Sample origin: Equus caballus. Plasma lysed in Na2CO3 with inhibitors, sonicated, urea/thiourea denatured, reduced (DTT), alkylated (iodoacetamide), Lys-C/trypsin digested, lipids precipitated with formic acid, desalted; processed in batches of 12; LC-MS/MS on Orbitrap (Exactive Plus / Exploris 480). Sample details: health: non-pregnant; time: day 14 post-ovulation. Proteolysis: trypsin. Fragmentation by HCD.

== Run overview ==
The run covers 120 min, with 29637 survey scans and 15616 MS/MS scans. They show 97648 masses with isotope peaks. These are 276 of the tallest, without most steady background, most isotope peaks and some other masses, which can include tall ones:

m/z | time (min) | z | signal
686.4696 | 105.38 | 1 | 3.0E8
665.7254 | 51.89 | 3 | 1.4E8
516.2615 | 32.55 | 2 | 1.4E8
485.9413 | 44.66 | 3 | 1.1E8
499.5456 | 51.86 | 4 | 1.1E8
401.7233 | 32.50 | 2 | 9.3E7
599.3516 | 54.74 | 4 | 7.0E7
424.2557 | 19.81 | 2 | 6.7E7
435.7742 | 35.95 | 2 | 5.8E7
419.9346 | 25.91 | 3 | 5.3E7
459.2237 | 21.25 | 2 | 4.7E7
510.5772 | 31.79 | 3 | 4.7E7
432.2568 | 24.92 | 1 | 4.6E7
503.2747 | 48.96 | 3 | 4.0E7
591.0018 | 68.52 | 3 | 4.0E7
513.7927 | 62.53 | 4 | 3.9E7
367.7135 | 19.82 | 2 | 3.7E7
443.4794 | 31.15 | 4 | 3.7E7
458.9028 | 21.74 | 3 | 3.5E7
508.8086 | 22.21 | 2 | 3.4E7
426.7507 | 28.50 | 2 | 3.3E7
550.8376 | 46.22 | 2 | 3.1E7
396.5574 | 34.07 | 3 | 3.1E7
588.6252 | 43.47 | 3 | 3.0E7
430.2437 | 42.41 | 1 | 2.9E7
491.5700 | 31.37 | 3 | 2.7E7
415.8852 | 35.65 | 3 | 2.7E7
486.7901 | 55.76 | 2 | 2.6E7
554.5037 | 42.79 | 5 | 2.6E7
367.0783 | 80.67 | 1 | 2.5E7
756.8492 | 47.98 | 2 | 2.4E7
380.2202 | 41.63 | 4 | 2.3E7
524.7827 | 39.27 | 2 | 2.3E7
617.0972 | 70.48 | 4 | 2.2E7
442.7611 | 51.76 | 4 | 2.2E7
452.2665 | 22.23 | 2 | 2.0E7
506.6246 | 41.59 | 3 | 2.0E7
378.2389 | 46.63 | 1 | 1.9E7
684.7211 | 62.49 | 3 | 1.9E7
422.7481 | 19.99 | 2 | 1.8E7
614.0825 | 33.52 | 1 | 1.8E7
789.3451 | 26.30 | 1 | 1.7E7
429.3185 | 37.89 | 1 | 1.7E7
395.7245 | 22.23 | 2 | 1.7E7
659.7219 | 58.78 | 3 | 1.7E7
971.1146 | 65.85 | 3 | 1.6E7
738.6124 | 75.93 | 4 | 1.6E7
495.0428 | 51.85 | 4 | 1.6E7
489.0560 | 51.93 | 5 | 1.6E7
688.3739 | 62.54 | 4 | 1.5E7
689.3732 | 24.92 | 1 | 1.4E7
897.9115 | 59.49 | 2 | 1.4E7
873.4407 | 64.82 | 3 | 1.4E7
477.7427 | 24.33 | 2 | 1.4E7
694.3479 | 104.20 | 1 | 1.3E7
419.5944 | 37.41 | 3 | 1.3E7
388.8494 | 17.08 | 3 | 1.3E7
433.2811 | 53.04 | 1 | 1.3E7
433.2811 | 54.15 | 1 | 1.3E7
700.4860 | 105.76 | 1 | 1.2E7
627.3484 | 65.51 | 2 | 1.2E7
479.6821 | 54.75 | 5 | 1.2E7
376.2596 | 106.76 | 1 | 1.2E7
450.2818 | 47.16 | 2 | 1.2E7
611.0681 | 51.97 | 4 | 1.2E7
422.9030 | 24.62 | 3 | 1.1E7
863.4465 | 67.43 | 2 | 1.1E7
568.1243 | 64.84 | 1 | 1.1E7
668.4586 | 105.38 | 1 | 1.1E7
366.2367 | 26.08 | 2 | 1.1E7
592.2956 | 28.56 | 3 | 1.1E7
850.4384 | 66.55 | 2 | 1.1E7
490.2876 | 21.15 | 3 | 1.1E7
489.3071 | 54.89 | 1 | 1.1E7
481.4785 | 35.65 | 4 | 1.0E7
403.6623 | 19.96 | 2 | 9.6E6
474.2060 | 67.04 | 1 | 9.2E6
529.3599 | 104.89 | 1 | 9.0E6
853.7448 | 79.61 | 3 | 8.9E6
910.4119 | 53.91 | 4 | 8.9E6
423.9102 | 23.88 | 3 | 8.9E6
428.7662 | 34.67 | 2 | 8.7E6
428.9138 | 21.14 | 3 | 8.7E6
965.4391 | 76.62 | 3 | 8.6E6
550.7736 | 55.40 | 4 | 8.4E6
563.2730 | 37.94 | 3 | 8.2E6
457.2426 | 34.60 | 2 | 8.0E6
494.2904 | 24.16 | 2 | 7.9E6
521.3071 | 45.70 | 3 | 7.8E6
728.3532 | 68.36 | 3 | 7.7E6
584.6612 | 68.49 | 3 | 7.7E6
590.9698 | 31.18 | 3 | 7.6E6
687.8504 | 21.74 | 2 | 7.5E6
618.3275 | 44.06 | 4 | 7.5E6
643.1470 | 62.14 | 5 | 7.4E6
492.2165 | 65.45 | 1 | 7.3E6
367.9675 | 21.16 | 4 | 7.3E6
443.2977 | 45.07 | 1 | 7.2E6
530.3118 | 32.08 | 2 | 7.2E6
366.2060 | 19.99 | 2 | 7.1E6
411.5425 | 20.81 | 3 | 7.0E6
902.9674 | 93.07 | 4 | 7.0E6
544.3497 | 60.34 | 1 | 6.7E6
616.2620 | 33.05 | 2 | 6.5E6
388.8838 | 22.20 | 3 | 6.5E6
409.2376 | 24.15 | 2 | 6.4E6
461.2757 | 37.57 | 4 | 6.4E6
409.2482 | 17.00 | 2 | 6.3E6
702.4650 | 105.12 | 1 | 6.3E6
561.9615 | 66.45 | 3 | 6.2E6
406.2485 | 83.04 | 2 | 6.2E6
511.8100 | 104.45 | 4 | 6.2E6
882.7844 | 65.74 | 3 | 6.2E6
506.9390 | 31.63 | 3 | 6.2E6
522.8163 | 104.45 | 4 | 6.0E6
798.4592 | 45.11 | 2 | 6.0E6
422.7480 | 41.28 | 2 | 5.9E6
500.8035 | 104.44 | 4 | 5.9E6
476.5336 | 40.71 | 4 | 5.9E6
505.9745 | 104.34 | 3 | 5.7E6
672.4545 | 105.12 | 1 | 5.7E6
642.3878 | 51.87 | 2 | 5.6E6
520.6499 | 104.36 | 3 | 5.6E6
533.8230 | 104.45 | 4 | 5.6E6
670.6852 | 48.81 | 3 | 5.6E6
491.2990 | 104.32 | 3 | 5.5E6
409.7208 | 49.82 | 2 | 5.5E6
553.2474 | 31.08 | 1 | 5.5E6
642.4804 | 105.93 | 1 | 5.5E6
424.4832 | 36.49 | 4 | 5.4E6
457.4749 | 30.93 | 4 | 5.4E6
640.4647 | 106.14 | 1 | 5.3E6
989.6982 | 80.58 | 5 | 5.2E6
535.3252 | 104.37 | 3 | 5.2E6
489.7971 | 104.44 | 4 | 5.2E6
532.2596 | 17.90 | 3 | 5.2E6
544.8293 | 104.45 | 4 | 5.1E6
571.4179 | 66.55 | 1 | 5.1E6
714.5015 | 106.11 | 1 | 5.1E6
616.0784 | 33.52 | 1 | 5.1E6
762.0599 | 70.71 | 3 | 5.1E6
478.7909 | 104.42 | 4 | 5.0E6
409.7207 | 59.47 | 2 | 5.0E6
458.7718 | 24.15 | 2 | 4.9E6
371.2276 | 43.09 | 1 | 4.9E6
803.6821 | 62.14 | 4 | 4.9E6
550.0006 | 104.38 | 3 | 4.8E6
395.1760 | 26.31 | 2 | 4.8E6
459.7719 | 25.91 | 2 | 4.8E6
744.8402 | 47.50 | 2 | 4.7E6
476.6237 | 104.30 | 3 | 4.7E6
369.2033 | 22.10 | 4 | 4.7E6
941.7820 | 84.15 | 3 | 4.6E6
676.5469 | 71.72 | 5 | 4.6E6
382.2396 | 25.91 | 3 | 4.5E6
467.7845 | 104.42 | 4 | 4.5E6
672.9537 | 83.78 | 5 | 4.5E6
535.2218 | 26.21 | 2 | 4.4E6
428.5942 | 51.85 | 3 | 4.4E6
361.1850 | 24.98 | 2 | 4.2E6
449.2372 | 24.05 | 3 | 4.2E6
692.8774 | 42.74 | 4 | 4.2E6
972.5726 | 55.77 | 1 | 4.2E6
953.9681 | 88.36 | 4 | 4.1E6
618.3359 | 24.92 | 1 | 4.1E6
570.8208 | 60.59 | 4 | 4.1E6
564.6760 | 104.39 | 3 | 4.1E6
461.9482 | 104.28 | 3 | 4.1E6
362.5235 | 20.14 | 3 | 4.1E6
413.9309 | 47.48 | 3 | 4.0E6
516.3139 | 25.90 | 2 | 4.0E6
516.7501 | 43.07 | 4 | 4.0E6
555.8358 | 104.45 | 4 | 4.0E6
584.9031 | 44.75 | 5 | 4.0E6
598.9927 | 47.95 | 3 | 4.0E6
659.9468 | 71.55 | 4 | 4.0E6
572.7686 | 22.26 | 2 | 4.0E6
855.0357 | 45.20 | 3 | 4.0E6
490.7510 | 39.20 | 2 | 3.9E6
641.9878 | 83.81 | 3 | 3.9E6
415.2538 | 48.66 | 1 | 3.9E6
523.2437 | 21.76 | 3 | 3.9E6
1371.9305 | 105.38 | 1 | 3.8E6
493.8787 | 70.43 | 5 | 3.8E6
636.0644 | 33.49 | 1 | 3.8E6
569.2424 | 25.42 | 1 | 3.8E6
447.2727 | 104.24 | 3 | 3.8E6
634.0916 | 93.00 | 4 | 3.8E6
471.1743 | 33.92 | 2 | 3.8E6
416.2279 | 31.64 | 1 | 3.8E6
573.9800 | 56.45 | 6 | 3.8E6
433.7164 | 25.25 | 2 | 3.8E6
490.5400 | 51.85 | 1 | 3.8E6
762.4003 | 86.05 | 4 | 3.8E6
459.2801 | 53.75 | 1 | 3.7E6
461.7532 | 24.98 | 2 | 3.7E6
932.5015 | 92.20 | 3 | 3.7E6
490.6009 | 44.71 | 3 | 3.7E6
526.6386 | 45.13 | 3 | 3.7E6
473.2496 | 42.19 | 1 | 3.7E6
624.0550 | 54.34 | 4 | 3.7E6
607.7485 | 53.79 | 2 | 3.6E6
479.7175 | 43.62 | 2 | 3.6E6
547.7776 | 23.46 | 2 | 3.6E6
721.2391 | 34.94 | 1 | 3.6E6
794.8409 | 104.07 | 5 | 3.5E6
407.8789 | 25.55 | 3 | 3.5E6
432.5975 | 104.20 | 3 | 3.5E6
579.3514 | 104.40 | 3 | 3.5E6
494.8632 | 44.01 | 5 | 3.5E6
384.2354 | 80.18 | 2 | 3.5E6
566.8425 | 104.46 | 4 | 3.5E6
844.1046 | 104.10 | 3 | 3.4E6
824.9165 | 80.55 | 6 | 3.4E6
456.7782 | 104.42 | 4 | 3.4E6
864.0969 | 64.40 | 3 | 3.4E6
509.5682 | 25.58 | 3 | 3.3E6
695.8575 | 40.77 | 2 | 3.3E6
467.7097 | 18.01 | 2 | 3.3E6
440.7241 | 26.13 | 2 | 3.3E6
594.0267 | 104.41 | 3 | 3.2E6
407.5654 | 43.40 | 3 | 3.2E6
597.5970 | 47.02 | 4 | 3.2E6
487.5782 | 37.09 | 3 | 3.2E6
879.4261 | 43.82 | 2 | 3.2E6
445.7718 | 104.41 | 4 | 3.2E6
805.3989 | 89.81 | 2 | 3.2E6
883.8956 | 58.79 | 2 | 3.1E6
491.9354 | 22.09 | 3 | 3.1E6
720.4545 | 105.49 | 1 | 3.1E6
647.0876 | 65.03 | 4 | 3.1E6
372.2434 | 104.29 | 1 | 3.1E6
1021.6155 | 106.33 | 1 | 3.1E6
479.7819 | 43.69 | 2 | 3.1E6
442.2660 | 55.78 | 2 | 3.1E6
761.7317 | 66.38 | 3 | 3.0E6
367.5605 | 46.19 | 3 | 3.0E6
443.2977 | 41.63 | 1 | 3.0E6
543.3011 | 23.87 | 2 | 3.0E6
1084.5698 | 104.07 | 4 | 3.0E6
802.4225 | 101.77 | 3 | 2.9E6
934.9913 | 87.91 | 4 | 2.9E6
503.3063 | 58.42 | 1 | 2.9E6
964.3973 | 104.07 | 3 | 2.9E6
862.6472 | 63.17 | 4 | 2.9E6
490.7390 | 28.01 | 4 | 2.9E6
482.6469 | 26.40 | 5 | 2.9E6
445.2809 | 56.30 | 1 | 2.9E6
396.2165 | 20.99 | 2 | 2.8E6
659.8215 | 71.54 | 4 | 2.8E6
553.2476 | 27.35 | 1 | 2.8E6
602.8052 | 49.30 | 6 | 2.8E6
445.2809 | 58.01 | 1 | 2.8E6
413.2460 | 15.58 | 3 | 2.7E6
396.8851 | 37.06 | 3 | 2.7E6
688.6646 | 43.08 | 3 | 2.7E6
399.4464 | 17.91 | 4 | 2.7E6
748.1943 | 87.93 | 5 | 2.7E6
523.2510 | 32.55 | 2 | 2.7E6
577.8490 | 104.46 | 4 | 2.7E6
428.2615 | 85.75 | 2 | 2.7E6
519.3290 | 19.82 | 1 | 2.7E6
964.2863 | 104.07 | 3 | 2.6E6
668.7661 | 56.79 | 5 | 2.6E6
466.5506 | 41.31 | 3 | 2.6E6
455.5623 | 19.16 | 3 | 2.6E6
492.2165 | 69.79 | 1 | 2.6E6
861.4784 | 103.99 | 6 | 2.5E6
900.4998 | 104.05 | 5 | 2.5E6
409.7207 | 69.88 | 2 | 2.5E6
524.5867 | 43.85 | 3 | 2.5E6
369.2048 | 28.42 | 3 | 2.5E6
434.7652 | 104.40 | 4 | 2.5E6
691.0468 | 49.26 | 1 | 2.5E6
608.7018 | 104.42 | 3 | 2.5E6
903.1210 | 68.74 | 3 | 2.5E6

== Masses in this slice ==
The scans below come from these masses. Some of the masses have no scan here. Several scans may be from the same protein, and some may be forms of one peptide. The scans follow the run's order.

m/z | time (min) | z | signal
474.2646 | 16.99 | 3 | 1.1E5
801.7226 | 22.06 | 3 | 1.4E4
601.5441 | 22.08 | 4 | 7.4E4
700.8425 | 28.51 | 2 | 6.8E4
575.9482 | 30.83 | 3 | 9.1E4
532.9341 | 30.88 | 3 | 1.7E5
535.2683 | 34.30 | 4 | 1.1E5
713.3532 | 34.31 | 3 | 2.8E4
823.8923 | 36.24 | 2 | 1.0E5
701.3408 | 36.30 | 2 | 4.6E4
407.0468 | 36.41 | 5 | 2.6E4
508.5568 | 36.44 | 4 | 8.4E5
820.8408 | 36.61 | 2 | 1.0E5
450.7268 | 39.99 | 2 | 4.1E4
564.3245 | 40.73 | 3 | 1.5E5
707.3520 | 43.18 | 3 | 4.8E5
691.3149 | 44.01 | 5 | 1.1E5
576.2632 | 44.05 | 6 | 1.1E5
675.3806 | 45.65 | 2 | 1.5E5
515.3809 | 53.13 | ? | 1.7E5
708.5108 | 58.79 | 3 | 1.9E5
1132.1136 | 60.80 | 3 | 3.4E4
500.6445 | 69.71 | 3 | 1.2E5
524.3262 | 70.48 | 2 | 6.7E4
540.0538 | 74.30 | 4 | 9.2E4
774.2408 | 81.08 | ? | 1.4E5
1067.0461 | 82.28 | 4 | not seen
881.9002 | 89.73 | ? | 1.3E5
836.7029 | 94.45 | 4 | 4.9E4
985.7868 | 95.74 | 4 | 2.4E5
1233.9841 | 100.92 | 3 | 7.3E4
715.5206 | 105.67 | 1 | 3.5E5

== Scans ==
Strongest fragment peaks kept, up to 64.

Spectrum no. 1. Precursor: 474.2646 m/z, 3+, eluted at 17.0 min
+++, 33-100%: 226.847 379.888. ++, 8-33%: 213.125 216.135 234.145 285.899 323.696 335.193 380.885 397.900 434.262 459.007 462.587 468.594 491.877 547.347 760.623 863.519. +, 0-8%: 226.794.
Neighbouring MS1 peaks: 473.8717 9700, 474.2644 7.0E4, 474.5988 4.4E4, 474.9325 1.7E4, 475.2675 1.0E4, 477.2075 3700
Peak identities: y2-H2O (216.135); y2 (234.145); y3 (335.193); y4 (434.262); precursor-NH3+++ (468.594); y5 (547.347); y8 (863.519)
Assignment: KEYHTSKLVTSK (90%)
Protein: Fibrinogen alpha chain (FGA, A0A3Q2HTG2)

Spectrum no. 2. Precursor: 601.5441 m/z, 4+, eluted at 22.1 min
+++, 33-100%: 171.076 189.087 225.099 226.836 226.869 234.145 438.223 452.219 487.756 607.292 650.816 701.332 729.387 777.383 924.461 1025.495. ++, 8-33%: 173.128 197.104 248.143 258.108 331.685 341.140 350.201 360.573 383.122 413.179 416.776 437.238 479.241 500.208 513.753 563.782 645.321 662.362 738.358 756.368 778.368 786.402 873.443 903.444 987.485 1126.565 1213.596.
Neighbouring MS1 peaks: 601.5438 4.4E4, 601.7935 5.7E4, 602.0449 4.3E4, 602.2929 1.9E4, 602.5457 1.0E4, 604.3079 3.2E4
Peak identities: b2-H2O (171.076); b2 (189.087); internal-SH-CO (197.104); internal-SH (225.099); y2 (234.145); b3-H2O (258.108); y7++ (331.685); b4 (413.179); b8++ (452.219); b5 (500.208); y11++ (563.782); y12++ (607.292); y7-NH3 (645.321); y13++ (650.816); y7 (662.362); y14++ (701.332); b7-H2O (738.358); b7 (756.368); y8 (777.383); b8 (903.444); y9 (924.461); y19-NH3++ (987.485); y10 (1025.495); y11 (1126.565); y12 (1213.596)
Assignment: TSSHSKQFVTSSTTFN(deam)RGGSASK (99%)
Protein: Fibrinogen alpha chain (FGA, A0A3Q2HTG2)

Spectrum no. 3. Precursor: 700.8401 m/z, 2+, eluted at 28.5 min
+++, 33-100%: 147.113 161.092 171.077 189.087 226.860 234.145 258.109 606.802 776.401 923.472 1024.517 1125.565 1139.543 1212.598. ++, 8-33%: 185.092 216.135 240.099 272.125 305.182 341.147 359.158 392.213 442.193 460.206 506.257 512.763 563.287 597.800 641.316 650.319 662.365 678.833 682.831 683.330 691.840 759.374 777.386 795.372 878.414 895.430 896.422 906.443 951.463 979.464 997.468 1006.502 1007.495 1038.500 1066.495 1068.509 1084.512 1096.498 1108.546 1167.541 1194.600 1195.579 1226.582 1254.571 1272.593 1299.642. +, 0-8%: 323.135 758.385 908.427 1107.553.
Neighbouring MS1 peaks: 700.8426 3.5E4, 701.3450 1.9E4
Compared with scan 2, this peptide measures about 1002.48 Da lighter. Shared peaks include that scan's b2, y2 and y7.
Peak identities: y1 (147.113); a2 (161.092); b2-H2O (171.077); b2 (189.087); y2-H2O (216.135); y2 (234.145); b3-H2O (258.109); y3 (305.182); b4-H2O (359.158); y4 (392.213); b5-H2O (460.206); y6 (506.257); y10++ (512.763); y11++ (563.287); y12-H2O++ (597.800); y12++ (606.802); y13-H2O++ (641.316); y13++ (650.319); y7 (662.365); precursor-H2O++ (691.840); y8-H2O (758.385); y8-NH3 (759.374); y8 (776.401); b8 (895.430); y9-NH3 (906.443); y9 (923.472); y10-H2O (1006.502); y10-NH3 (1007.495); y10 (1024.517); a11 (1068.509); b11 (1096.498); y11-H2O (1107.553); y11-NH3 (1108.546); y11 (1125.565); a12 (1139.543); b12 (1167.541); y12-NH3 (1195.579); y12 (1212.598); a13 (1226.582); b13 (1254.571)
Assignment: TSSTTFNRGGSASK (99%)
Protein: Fibrinogen alpha chain (FGA, A0A3Q2HTG2)

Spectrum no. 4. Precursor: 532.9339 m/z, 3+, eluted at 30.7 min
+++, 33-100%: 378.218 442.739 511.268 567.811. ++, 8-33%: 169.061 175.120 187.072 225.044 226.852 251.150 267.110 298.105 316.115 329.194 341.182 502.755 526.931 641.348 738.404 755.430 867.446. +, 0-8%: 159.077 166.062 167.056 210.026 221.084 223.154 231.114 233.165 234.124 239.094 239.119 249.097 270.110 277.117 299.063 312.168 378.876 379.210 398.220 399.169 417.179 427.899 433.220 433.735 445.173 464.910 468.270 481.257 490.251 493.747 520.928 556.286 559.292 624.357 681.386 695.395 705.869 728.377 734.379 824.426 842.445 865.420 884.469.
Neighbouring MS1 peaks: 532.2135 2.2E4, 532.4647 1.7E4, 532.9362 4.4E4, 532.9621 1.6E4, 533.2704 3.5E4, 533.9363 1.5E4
Peak identities: a2 (159.077); b2-H2O (169.061); y1 (175.120); b2 (187.072); internal-LH-CO (223.154); internal-HE-H2O (249.097); internal-LH (251.150); internal-HE (267.110); internal-EF (277.117); b3-H2O (298.105); y3-NH3 (312.168); b3 (316.115); y3 (329.194); y8++ (378.218); internal-FLH (398.220); y12+++ (427.899); y9-H2O++ (433.735); y9++ (442.739); b4-H2O (445.173); y4-NH3 (468.270); y10-NH3++ (502.755); y10++ (511.268); precursor-H2O+++ (526.931); y11-NH3++ (559.292); y11++ (567.811); y6-NH3 (624.357); y12++ (641.348); y7-NH3 (681.386); y13++ (705.869); y14++ (734.379); y8-NH3 (738.404); y8 (755.430); y9-NH3 (867.446); y9 (884.469)
Assignment: EGEFLHEGGGVRGPR (99%)
Protein: Fibrinogen alpha chain (FGA, A0A3Q2HTG2)

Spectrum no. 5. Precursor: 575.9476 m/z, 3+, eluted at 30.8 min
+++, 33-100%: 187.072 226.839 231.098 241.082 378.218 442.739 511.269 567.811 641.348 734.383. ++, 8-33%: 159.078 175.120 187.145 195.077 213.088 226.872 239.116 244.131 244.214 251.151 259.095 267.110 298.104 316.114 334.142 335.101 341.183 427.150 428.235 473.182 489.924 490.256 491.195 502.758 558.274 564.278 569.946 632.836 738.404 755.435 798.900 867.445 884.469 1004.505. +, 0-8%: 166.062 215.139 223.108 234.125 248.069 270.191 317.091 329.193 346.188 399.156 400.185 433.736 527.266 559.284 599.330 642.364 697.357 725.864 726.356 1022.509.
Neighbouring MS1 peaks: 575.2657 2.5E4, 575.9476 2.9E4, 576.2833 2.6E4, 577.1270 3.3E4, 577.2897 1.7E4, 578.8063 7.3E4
Compared with scan 4, this peptide measures about 129.04 Da heavier. The peaks in common include that scan's y8, y8++, y9, y9++, y10++, y11++, y12++ and y14++. Shifted by that mass: that scan's b2 to 316.114 (b3 here).
Peak identities: internal-EG-CO (159.078); y1 (175.120); internal-EG (187.072); a2 (231.098); internal-HE-CO (239.116); b2-H2O (241.082); internal-LH (251.151); b2 (259.095); internal-HE (267.110); b3-H2O (298.104); b3 (316.114); y3 (329.193); internal-GEF (334.142); y8++ (378.218); b4-H2O (427.150); y9-H2O++ (433.736); y9++ (442.739); y14+++ (489.924); y14+++ 13C (490.256); y10-NH3++ (502.758); y10++ (511.269); internal-EFLH (527.266); y11++ (567.811); precursor-H2O+++ (569.946); y12-NH3++ (632.836); y12++ (641.348); y13-NH3++ (697.357); y14-NH3++ (725.864); y14++ (734.383); y8-NH3 (738.404); y8 (755.435); y15++ (798.900); y9-NH3 (867.445); y9 (884.469); y10-NH3 (1004.505)
Assignment: EEGEFLHEGGGVRGPR (99%)
Protein: Fibrinogen alpha chain (FGA, A0A3Q2HTG2)

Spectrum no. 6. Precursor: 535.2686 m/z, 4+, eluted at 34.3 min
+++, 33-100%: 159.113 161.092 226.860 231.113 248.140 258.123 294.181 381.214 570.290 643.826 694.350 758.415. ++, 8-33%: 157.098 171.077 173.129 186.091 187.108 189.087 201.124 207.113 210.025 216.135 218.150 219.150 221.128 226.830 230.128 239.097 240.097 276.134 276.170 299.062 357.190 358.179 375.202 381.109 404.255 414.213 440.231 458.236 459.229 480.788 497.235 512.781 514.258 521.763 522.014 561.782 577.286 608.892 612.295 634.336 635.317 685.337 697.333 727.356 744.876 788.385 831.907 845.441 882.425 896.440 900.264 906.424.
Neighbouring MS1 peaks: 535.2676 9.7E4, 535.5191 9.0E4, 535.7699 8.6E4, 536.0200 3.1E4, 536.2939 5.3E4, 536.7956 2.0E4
Peak identities: internal-TS-CO (161.092); internal-TS-H2O (171.077); internal-VT-CO (173.129); internal-TS (189.087); internal-VT (201.124); internal-SK (216.135); a2 (248.140); b2-H2O (258.123); b2 (276.134); y2-H2O (276.170); y2 (294.181); b3-H2O (357.190); b3-NH3 (358.179); b3 (375.202); y3 (381.214); b4-H2O (458.236); b4-NH3 (459.229); y10++ (512.781); y11-NH3++ (561.782); y11++ (570.290); y12-NH3++ (635.317); y12++ (643.826); y13-H2O++ (685.337); y13++ (694.350); y14++ (744.876); y15++ (788.385); y16++ (831.907); y17++ (882.425)
Assignment: QFVTSSTTFN(deam)RGGSASKSFK (95%)
Protein: Fibrinogen alpha chain (FGA, A0A3Q2HTG2)

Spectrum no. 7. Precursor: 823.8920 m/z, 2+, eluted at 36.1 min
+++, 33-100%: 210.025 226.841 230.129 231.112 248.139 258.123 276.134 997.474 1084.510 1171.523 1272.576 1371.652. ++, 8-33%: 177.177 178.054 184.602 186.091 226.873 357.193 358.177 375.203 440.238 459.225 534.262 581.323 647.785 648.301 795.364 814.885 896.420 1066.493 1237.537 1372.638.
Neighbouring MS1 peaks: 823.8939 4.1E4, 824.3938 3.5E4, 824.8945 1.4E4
Peak identities: a2 (248.139); b2-H2O (258.123); b2 (276.134); b3-H2O (357.193); b3-NH3 (358.177); b3 (375.203); b4-NH3 (459.225); y6 (534.262); y7 (648.301); y8 (795.364); precursor-H2O++ (814.885); y9 (896.420); y10 (997.474); y11-H2O (1066.493); y11 (1084.510); y12 (1171.523); y13 (1272.576); y14 (1371.652)
Assignment: QFVTSSTTFNRGGSAS (99%)
Protein: Fibrinogen alpha chain (FGA, A0A3Q2HTG2)

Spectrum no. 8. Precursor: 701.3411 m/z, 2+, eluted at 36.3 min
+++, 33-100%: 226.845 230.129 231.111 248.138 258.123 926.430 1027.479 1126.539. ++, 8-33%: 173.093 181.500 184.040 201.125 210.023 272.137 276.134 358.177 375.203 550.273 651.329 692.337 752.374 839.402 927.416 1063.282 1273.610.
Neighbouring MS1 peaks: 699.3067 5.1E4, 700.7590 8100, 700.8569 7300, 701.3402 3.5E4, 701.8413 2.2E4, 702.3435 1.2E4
Relative to scan 7, the neutral mass is about 245.10 Da lighter. Shared peaks include that scan's b2 and b3. Moved by the same mass: that scan's y8 to 550.273 (y5 here), y9 to 651.329 (y6 here), y10 to 752.374 (y7 here), y11 to 839.402 (y8 here), y12 to 926.430 (y9 here).
Peak identities: internal-VT (201.125); a2 (248.138); b2-H2O (258.123); y3-NH3 (272.137); b2 (276.134); b3-NH3 (358.177); b3 (375.203); y5 (550.273); y6 (651.329); precursor-H2O++ (692.337); y7 (752.374); y8 (839.402); y9 (926.430); y10 (1027.479); y11 (1126.539); y12 (1273.610)
Assignment: QFVTSSTTFNRGG (99%)
Protein: Fibrinogen alpha chain (FGA, A0A3Q2HTG2)

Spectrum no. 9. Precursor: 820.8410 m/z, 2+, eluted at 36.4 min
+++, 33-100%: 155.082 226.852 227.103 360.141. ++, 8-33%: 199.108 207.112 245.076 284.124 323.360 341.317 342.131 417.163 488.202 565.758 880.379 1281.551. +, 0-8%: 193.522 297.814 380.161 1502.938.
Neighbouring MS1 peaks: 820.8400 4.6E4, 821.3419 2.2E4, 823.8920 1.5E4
Peak identities: internal-GP (155.082); internal-PE-CO (199.108); a2 (207.112); internal-PE (227.103); y2-H2O (245.076); internal-GPE (284.124); y3-H2O (342.131); y3 (360.141); y4 (417.163); y5 (488.202); b8 (880.379); b13 (1281.551)
Assignment: SFKMADEAGSEAGPED (90%)
Protein: Fibrinogen alpha chain (FGA, A0A3Q2HTG2)

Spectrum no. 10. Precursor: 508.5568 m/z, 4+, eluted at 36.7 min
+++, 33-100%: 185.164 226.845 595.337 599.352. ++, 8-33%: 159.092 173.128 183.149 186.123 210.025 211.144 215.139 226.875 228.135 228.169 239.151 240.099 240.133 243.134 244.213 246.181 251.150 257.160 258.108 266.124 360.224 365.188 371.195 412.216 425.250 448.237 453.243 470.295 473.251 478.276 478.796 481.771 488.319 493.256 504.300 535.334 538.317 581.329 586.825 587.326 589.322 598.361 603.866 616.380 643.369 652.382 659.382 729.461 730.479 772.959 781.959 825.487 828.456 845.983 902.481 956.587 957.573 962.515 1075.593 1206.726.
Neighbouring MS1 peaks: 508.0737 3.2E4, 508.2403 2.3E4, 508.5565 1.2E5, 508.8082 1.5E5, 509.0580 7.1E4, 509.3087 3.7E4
Peak identities: b2-NH3 (211.144); internal-IE-CO (215.139); internal-QV (228.135); b2 (228.169); internal-EQ-H2O (240.099); internal-IE (243.134); y2 (246.181); internal-HI (251.150); internal-QK (257.160); internal-EQ (258.108); internal-QH (266.124); y3 (360.224); internal-IEQ (371.195); b4 (470.295); internal-VQHI (478.276); y8++ (478.796); b8++ (481.771); y4 (488.319); precursor-NH3++++ (504.300); y9++ (535.334); b9++ (538.317); b5-NH3 (581.329); b10-NH3++ (586.825); b10-NH3++ 13C (587.326); b10++ (595.337); b5 (598.361); y5-NH3 (599.352); y10++ (603.866); y5 (616.380); b11-NH3++ (643.369); y11-NH3++ (659.382); y6 (729.461); y13-NH3++ (772.959); b7 (825.487); y14++ (845.983); y8 (956.587); y10 (1206.726)
Assignment: KVIEQVQHINLLQKNVK (99%)
Protein: Fibrinogen alpha chain (FGA, A0A3Q2HTG2)

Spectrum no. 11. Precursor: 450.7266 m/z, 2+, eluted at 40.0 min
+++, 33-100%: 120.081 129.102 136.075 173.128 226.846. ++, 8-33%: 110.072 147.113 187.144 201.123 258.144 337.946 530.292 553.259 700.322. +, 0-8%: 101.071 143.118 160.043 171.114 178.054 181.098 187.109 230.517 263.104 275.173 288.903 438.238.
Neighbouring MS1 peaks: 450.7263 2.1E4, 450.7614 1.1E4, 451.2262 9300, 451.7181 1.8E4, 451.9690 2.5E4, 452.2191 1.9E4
Peak identities: imm. Q (101.071); imm. F (120.081); y1-H2O (129.102); imm. Y (136.075); y1 (147.113); a2 (173.128); b2 (201.123); y2-NH3 (258.144); internal-FD (263.104); y2 (275.173); y3 (438.238); y4 (553.259); y5 (700.322)
Assignment: SLFDYQK (99%)
Protein: Fibrinogen alpha chain (FGA, A0A3Q2HTG2)

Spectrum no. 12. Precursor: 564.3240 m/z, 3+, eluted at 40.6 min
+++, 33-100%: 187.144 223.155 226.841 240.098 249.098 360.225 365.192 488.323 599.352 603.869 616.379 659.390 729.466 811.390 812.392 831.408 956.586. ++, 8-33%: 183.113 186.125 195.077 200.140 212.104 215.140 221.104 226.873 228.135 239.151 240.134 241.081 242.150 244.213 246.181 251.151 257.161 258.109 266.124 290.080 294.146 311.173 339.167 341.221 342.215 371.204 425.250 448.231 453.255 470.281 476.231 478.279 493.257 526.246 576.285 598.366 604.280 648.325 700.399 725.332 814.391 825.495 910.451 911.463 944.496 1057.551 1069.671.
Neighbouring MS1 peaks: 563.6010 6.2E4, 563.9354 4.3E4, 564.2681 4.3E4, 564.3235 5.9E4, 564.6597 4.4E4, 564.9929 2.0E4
Compared with scan 10, this peptide measures about 340.25 Da lighter. Shared peaks include that scan's y2, y3, y4, y5, y6, y8 and y10++. Shifted by that mass: that scan's b5 to 258.109 (b2 here).
Peak identities: b2-H2O (240.098); b2-NH3 (241.081); y2 (246.181); b2 (258.109); b3-H2O (339.167); internal-INL (341.221); y3-H2O (342.215); y3 (360.225); internal-VQH (365.192); internal-QKN (371.204); y8-NH3++ (470.281); internal-VQHI (478.279); y4 (488.323); y5-NH3 (599.352); y10++ (603.869); b5-H2O (604.280); y5 (616.379); y11-NH3++ (659.390); y6 (729.466); b7-H2O (831.408); b8-H2O (944.496); y8 (956.586); y9 (1069.671)
Assignment: EQVQHINLLQKNVK (99%)
Protein: Fibrinogen alpha chain (FGA, A0A3Q2HTG2)

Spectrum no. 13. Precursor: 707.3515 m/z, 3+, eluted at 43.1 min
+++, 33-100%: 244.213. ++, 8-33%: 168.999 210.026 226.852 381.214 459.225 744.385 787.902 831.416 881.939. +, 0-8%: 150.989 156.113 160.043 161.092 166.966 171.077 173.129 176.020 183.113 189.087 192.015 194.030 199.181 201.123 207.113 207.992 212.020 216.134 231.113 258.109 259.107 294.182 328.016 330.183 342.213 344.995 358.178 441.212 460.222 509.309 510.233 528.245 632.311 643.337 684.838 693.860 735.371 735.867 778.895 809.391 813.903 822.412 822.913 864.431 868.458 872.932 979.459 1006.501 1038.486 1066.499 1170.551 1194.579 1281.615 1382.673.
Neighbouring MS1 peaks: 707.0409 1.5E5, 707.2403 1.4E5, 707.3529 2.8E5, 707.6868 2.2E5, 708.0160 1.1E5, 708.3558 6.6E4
Peak identities: a2 (231.113); b2 (259.107); y2 (294.182); a3 (330.183); b3 (358.178); y3 (381.214); b4-H2O (441.212); b4 (459.225); y4 (509.309); b5-H2O (528.245); y12++ (643.337); y13++ (693.860); y14-NH3++ (735.867); y14++ (744.385); y15-H2O++ (778.895); y15++ (787.902); y16-H2O++ (822.412); y16-H2O++ 13C (822.913); y16++ (831.416); y9 (868.458); y17-H2O++ (872.932); y17++ (881.939)
Assignment: (pyro)-QFVTSSTTFNRGGSASKSFK (99%)
Protein: Fibrinogen alpha chain (FGA, A0A3Q2HTG2)

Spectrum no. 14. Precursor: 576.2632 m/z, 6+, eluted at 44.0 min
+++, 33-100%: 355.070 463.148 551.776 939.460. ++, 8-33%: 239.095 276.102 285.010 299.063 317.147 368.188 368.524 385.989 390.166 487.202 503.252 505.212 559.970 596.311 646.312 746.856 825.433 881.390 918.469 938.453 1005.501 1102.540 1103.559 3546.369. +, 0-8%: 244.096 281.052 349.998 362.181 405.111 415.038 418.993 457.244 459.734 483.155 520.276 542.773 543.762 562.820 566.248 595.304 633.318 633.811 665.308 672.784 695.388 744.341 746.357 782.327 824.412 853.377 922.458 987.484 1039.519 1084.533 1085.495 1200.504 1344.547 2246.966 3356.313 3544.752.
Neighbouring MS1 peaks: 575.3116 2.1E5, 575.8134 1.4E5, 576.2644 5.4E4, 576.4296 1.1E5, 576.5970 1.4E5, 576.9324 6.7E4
Peak identities: internal-SMG (276.102); b3 (317.147); y11+++ (368.188); y11+++ 13C (368.524); internal-PEY (390.166); internal-PSSGK (457.244); y9++ (459.734); b5-H2O (487.202); y10++ (503.252); b5 (505.212); y11-H2O++ (542.773); y11++ (551.776); y12++ (633.318); y6 (646.312); b8-H2O (744.341); y14++ (746.357); y14++ 13C (746.856); y16++ (824.412); y9 (918.469); y10-H2O (987.484); y10 (1005.501); y11-H2O (1084.533); y11 (1102.540)
Assignment: TQSMGLGSDGFTDSHHFGVPEYPSSGKTSSHSK (90%)
Protein: Fibrinogen alpha chain (FGA, A0A3Q2HTG2)

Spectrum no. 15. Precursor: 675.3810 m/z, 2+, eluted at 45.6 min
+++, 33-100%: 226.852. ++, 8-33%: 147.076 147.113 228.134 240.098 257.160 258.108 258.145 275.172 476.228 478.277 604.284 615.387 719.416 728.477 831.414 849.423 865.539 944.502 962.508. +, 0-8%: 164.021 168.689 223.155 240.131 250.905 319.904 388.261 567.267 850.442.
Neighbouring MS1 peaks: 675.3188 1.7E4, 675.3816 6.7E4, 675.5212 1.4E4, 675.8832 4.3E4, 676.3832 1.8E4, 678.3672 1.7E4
Relative to scan 12, this peptide measures about 341.20 Da lighter. Shared peaks include scan 12's b2. Shifted by that mass: that scan's y5 to 275.172 (y2 here), y6 to 388.261 (y3 here), y8 to 615.387 (y5 here), y9 to 728.477 (y6 here).
Peak identities: y1 (147.113); internal-QV (228.134); b2-H2O (240.098); y2-H2O (257.160); b2 (258.108); y2-NH3 (258.145); y2 (275.172); y3 (388.261); internal-VQHI (478.277); b5-H2O (604.284); y5 (615.387); y6 (728.477); b7-H2O (831.414); b7 (849.423); y7 (865.539); b8-H2O (944.502); b8 (962.508)
Assignment: EQVQHINLLQK (99%)
Protein: Fibrinogen alpha chain (FGA, A0A3Q2HTG2)

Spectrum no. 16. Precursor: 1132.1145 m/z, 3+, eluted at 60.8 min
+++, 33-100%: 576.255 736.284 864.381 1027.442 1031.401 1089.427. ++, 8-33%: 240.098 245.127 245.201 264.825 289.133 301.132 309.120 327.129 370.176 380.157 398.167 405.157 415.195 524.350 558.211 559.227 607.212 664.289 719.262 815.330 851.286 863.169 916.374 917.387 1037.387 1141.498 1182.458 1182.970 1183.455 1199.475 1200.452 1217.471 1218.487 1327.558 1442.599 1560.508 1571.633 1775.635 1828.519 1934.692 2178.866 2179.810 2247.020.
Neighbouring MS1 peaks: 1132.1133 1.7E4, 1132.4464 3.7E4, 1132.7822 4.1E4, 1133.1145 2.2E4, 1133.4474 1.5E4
Peak identities: b2 (240.098); internal-PF (245.127); internal-C(cam)K (289.133); b3-H2O (309.120); b3 (327.129); b4-H2O (380.157); b4 (398.167); internal-PFC(cam) (405.157); y5-NH3 (559.227); y5 (576.255); y10++ (664.289); y6-NH3 (719.262); y6 (736.284); b7 (815.330); y7 (864.381); b8 (916.374); y8 (1027.442); b9 (1031.401); y17++ (1089.427); y9 (1141.498); y18++ (1182.458); y18++ 13C (1182.970); b10-H2O (1199.475); b10-NH3 (1200.452); b10 (1217.471); y10 (1327.558); y11 (1442.599); y12 (1571.633)
Assignment: (pyro)-QQSAC(cam)KETDWPFC(cam)SDEDWNYKC(cam)PSGC(cam)R (99%)
Protein: Fibrinogen alpha chain (FGA, A0A3Q2HTG2)

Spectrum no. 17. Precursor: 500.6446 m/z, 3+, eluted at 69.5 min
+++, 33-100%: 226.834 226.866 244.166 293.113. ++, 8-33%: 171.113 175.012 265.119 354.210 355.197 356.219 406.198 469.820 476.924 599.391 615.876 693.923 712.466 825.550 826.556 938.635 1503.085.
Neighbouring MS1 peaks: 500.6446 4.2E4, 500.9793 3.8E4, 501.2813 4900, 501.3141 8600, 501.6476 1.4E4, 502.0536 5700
Peak identities: b2 (171.113); y2 (244.166); internal-YE-CO (265.119); internal-YE (293.113); y3-H2O (354.210); y3-NH3 (355.197); internal-ELL (356.219); internal-YEL (406.198); y8++ (469.820); y5 (599.391); y10++ (615.876); y12++ (693.923); y6 (712.466); y7 (825.550); y7 13C (826.556); y8 (938.635)
Assignment: LGVYELLLKVQPK (99%)
Protein: Inter-alpha-trypsin inhibitor heavy chain 4 (ITIH4, A0A3Q2H3F6)

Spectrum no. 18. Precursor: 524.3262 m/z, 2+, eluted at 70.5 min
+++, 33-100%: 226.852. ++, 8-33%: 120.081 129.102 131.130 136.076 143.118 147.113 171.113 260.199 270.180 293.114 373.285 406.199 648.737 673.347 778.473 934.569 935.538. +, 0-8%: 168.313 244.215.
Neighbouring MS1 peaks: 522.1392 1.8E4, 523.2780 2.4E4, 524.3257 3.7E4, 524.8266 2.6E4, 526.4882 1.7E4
Relative to scan 17, this peptide measures about 452.27 Da lighter. Shared peaks include that scan's b2. Shifted by that mass: scan 17's y5 to 147.113 (y1 here), y6 to 260.199 (y2 here), y7 to 373.285 (y3 here).
Peak identities: y1-H2O (129.102); imm. Y (136.076); a2 (143.118); y1 (147.113); b2 (171.113); y2 (260.199); b3 (270.180); y3 (373.285); internal-YEL (406.199); y6 (778.473); y8 (934.569)
Assignment: LGVYELLLK (99%)
Protein: Inter-alpha-trypsin inhibitor heavy chain 4 (ITIH4, A0A3Q2H3F6)

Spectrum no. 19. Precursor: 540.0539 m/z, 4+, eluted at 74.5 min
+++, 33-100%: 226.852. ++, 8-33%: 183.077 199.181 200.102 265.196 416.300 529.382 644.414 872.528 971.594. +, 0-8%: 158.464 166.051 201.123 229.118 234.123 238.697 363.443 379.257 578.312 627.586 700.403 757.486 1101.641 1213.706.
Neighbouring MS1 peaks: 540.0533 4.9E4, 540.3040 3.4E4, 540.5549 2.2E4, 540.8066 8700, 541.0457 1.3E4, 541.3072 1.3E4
Peak identities: b2-NH3 (183.077); b2 (200.102); internal-ID-CO (201.123); internal-ID (229.118); y4++ (265.196); y6++ (379.257); y3 (416.300); y4 (529.382); y5 (644.414); y6 (757.486); y7 (872.528); y8 (971.594); y10 (1213.706)
Assignment: AQLIDM(ox)KQLEVDIDIKIR (90%)
Protein: Fibrinogen alpha chain (FGA, A0A3Q2HTG2)

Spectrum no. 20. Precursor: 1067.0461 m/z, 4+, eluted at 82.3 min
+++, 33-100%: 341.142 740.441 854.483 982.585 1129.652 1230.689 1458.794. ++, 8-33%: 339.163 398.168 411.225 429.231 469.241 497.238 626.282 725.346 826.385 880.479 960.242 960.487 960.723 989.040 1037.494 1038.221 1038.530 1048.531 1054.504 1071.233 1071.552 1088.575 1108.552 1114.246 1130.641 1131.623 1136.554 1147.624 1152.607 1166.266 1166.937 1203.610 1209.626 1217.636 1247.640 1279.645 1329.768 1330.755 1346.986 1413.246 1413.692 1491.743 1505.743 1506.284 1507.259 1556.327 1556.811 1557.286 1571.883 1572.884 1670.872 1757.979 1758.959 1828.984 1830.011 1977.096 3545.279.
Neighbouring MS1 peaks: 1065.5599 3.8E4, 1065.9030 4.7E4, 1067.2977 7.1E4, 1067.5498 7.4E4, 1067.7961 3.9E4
Peak identities: internal-PDQG (398.168); b4-H2O (411.225); b4 (429.231); internal-PDQGV (497.238); internal-PDQGVE (626.282); y6 (740.441); b8 (826.385); y7 (854.483); y8 (982.585); b10-NH3 (1037.494); b10 (1054.504); y9 (1129.652); b11-NH3 (1136.554); y10 (1230.689); y11 (1329.768); y23++ (1413.246); y12 (1458.794); y26++ (1556.327); y13 (1571.883); y13 13C (1572.884); y14 (1757.979); y15 (1828.984)
Assignment: LLSDPDQGVEVTGQYETEKAQFAWIEVTFKNPQLQVR as its M+1 isotope (80%)
Protein: Inter-alpha-trypsin inhibitor heavy chain 4 (ITIH4, A0A3Q2H3F6), if the peptide is right

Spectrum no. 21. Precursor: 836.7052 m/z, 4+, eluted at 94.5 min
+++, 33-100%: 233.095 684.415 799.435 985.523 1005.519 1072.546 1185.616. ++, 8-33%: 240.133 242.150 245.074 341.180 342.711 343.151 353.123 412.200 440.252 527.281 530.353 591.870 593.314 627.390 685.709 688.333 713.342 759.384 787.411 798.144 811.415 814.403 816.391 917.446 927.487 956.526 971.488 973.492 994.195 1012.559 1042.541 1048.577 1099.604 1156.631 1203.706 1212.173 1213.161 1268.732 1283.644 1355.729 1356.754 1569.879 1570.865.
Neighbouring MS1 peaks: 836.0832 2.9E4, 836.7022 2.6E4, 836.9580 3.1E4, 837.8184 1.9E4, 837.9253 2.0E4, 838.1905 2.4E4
Peak identities: b2 (233.095); internal-AGL (242.150); internal-PDK (341.180); y7++ (342.711); y11++ (593.314); y6 (627.390); y7 (684.415); y8 (799.435); y18++ (956.526); y9 (985.523); y20++ (1048.577); y10 (1072.546); y11 (1185.616); y23++ (1212.173); y24++ (1268.732); y13 (1355.729); y15 (1569.879)
Assignment: MTMDSAGLLLLTSPDKVTIGLLSWDGPGKGLR as its M+1 isotope (90%)
Protein: Inter-alpha-trypsin inhibitor heavy chain 4 (ITIH4, A0A3Q2H3F6)

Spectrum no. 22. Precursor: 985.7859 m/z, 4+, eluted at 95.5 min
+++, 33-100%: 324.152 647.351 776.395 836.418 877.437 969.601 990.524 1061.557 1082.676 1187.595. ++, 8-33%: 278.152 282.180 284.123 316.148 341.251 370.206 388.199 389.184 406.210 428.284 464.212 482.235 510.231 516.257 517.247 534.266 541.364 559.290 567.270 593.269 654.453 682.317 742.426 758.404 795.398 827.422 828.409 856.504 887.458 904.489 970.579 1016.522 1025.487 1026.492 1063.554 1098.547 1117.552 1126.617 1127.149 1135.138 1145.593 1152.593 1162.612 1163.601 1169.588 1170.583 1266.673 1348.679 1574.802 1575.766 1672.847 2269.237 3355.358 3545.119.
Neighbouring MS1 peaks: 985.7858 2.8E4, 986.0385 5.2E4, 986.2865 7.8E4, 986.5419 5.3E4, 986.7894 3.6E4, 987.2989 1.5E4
Peak identities: y2 (278.152); internal-LPA (282.180); internal-PAD (284.123); internal-LSD (316.148); internal-PPE (324.152); b3 (341.251); internal-QLQ (370.206); y3-H2O (388.199); y3-NH3 (389.184); y3 (406.210); b4 (428.284); internal-PPEW (510.231); y4-H2O (516.257); y4-NH3 (517.247); y4 (534.266); b5 (541.364); y5 (647.351); b6 (654.453); internal-PPEWTA (682.317); y6 (776.395); y14-H2O++ (827.422); y14++ (836.418); b8 (856.504); y7 (877.437); b9 (969.601); y8 (990.524); y9 (1061.557); b10 (1082.676); y19-NH3++ (1098.547); b21-NH3++ (1126.617); b21++ (1135.138); y10-NH3 (1145.593); y10 (1162.612); y11 (1348.679); y13 (1574.802); b21 (2269.237)
Assignment: LKVSLLSDLLPADFKSQLQTAPPEWTALTEIQQMK (99%)
Protein: Fibrinogen alpha chain (FGA, A0A3Q2HTG2)

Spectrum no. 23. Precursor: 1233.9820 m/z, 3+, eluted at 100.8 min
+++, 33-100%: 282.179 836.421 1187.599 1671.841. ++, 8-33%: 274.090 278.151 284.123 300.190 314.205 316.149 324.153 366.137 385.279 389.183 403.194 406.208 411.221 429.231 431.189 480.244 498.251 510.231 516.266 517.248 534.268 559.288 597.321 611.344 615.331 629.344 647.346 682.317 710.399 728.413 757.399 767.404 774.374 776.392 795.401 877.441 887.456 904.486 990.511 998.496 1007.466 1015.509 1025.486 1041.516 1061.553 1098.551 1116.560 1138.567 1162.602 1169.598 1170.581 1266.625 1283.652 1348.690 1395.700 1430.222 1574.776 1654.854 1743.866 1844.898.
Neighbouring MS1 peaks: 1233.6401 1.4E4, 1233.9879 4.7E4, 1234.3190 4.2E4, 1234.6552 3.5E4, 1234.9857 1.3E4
Peak identities: y2 (278.151); b3-H2O (282.179); internal-PAD (284.123); b3 (300.190); internal-SLL (314.205); internal-LSD (316.149); internal-PPE (324.153); y3-NH3 (389.183); y3 (406.208); internal-LLSD (429.231); internal-PADF (431.189); internal-PPEW (510.231); y4-NH3 (517.248); y4 (534.268); internal-PADFK (559.288); b6-H2O (597.321); b6 (615.331); y5 (647.346); internal-PPEWTA (682.317); b7-H2O (710.399); b7 (728.413); y6 (776.392); y14++ (836.421); y7 (877.441); y8 (990.511); y9 (1061.553); y19-NH3++ (1098.551); y10 (1162.602); y11 (1348.690); y13 (1574.776); y14 (1671.841)
Assignment: VSLLSDLLPADFKSQLQTAPPEWTALTEIQQMK as its M+1 isotope (55%); alternatively VSLLSDLLPADFKSQLQ(deam)TAPPEWTALTEIQQMK (20%); alternatively VSLLSDLLPADFKSQ(deam)LQTAPPEWTALTEIQQMK (15%)
Protein: Fibrinogen alpha chain (FGA, A0A3Q2HTG2)

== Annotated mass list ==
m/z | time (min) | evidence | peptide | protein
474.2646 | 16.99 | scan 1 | KEYHTSKLVTSK | FGA
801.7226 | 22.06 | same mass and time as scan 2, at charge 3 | TSSHSKQFVTSSTTFN(deam)RGGSASK | FGA
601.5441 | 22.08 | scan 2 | TSSHSKQFVTSSTTFN(deam)RGGSASK | FGA
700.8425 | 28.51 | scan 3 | TSSTTFNRGGSASK | FGA
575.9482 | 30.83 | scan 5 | EEGEFLHEGGGVRGPR | FGA
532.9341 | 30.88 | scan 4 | EGEFLHEGGGVRGPR | FGA
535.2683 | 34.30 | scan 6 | QFVTSSTTFN(deam)RGGSASKSFK | FGA
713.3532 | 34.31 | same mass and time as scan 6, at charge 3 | QFVTSSTTFN(deam)RGGSASKSFK | FGA
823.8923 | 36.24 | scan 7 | QFVTSSTTFNRGGSAS | FGA
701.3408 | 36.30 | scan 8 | QFVTSSTTFNRGG | FGA
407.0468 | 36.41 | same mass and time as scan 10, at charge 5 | KVIEQVQHINLLQKNVK | FGA
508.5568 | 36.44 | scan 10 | KVIEQVQHINLLQKNVK | FGA
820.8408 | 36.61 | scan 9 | SFKMADEAGSEAGPED | FGA
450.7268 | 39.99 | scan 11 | SLFDYQK | FGA
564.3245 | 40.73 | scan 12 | EQVQHINLLQKNVK | FGA
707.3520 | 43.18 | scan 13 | (pyro)-QFVTSSTTFNRGGSASKSFK | FGA
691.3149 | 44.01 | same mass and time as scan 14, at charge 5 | TQSMGLGSDGFTDSHHFGVPEYPSSGKTSSHSK | FGA
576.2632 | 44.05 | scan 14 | TQSMGLGSDGFTDSHHFGVPEYPSSGKTSSHSK | FGA
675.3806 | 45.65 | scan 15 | EQVQHINLLQK | FGA
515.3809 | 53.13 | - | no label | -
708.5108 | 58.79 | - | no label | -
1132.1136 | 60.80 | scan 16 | (pyro)-QQSAC(cam)KETDWPFC(cam)SDEDWNYKC(cam)PSGC(cam)R | FGA
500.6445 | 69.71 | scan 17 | LGVYELLLKVQPK | ITIH4
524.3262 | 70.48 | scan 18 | LGVYELLLK | ITIH4
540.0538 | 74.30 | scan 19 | AQLIDM(ox)KQLEVDIDIKIR | FGA
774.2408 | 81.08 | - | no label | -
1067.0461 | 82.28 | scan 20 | LLSDPDQGVEVTGQYETEKAQFAWIEVTFKNPQLQVR as its M+1 isotope (uncertain) | ITIH4, if the peptide is right
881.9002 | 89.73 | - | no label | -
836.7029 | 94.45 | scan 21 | MTMDSAGLLLLTSPDKVTIGLLSWDGPGKGLR as its M+1 isotope | ITIH4
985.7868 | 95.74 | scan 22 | LKVSLLSDLLPADFKSQLQTAPPEWTALTEIQQMK | FGA
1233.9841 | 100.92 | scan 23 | VSLLSDLLPADFKSQLQTAPPEWTALTEIQQMK as its M+1 isotope (uncertain) | FGA
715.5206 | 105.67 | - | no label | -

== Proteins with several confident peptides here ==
- Scans 1, 2, 3, 4, 5, 6, 7, 8, 9, 10, 11, 12, 13, 14, 15, 16, 19, 22 and 23: 18 peptides of Fibrinogen alpha chain (FGA, A0A3Q2HTG2). These scans cover residues 20-35, 40-66, 88-94, 141-175, 221-255, 532-543 and 636-701 of its 733 residues.
- Scans 17, 18 and 21: 3 peptides of Inter-alpha-trypsin inhibitor heavy chain 4 (ITIH4, A0A3Q2H3F6). These scans cover residues 230-242 and 881-912 of its 984 residues. Scan 20 may belong here too.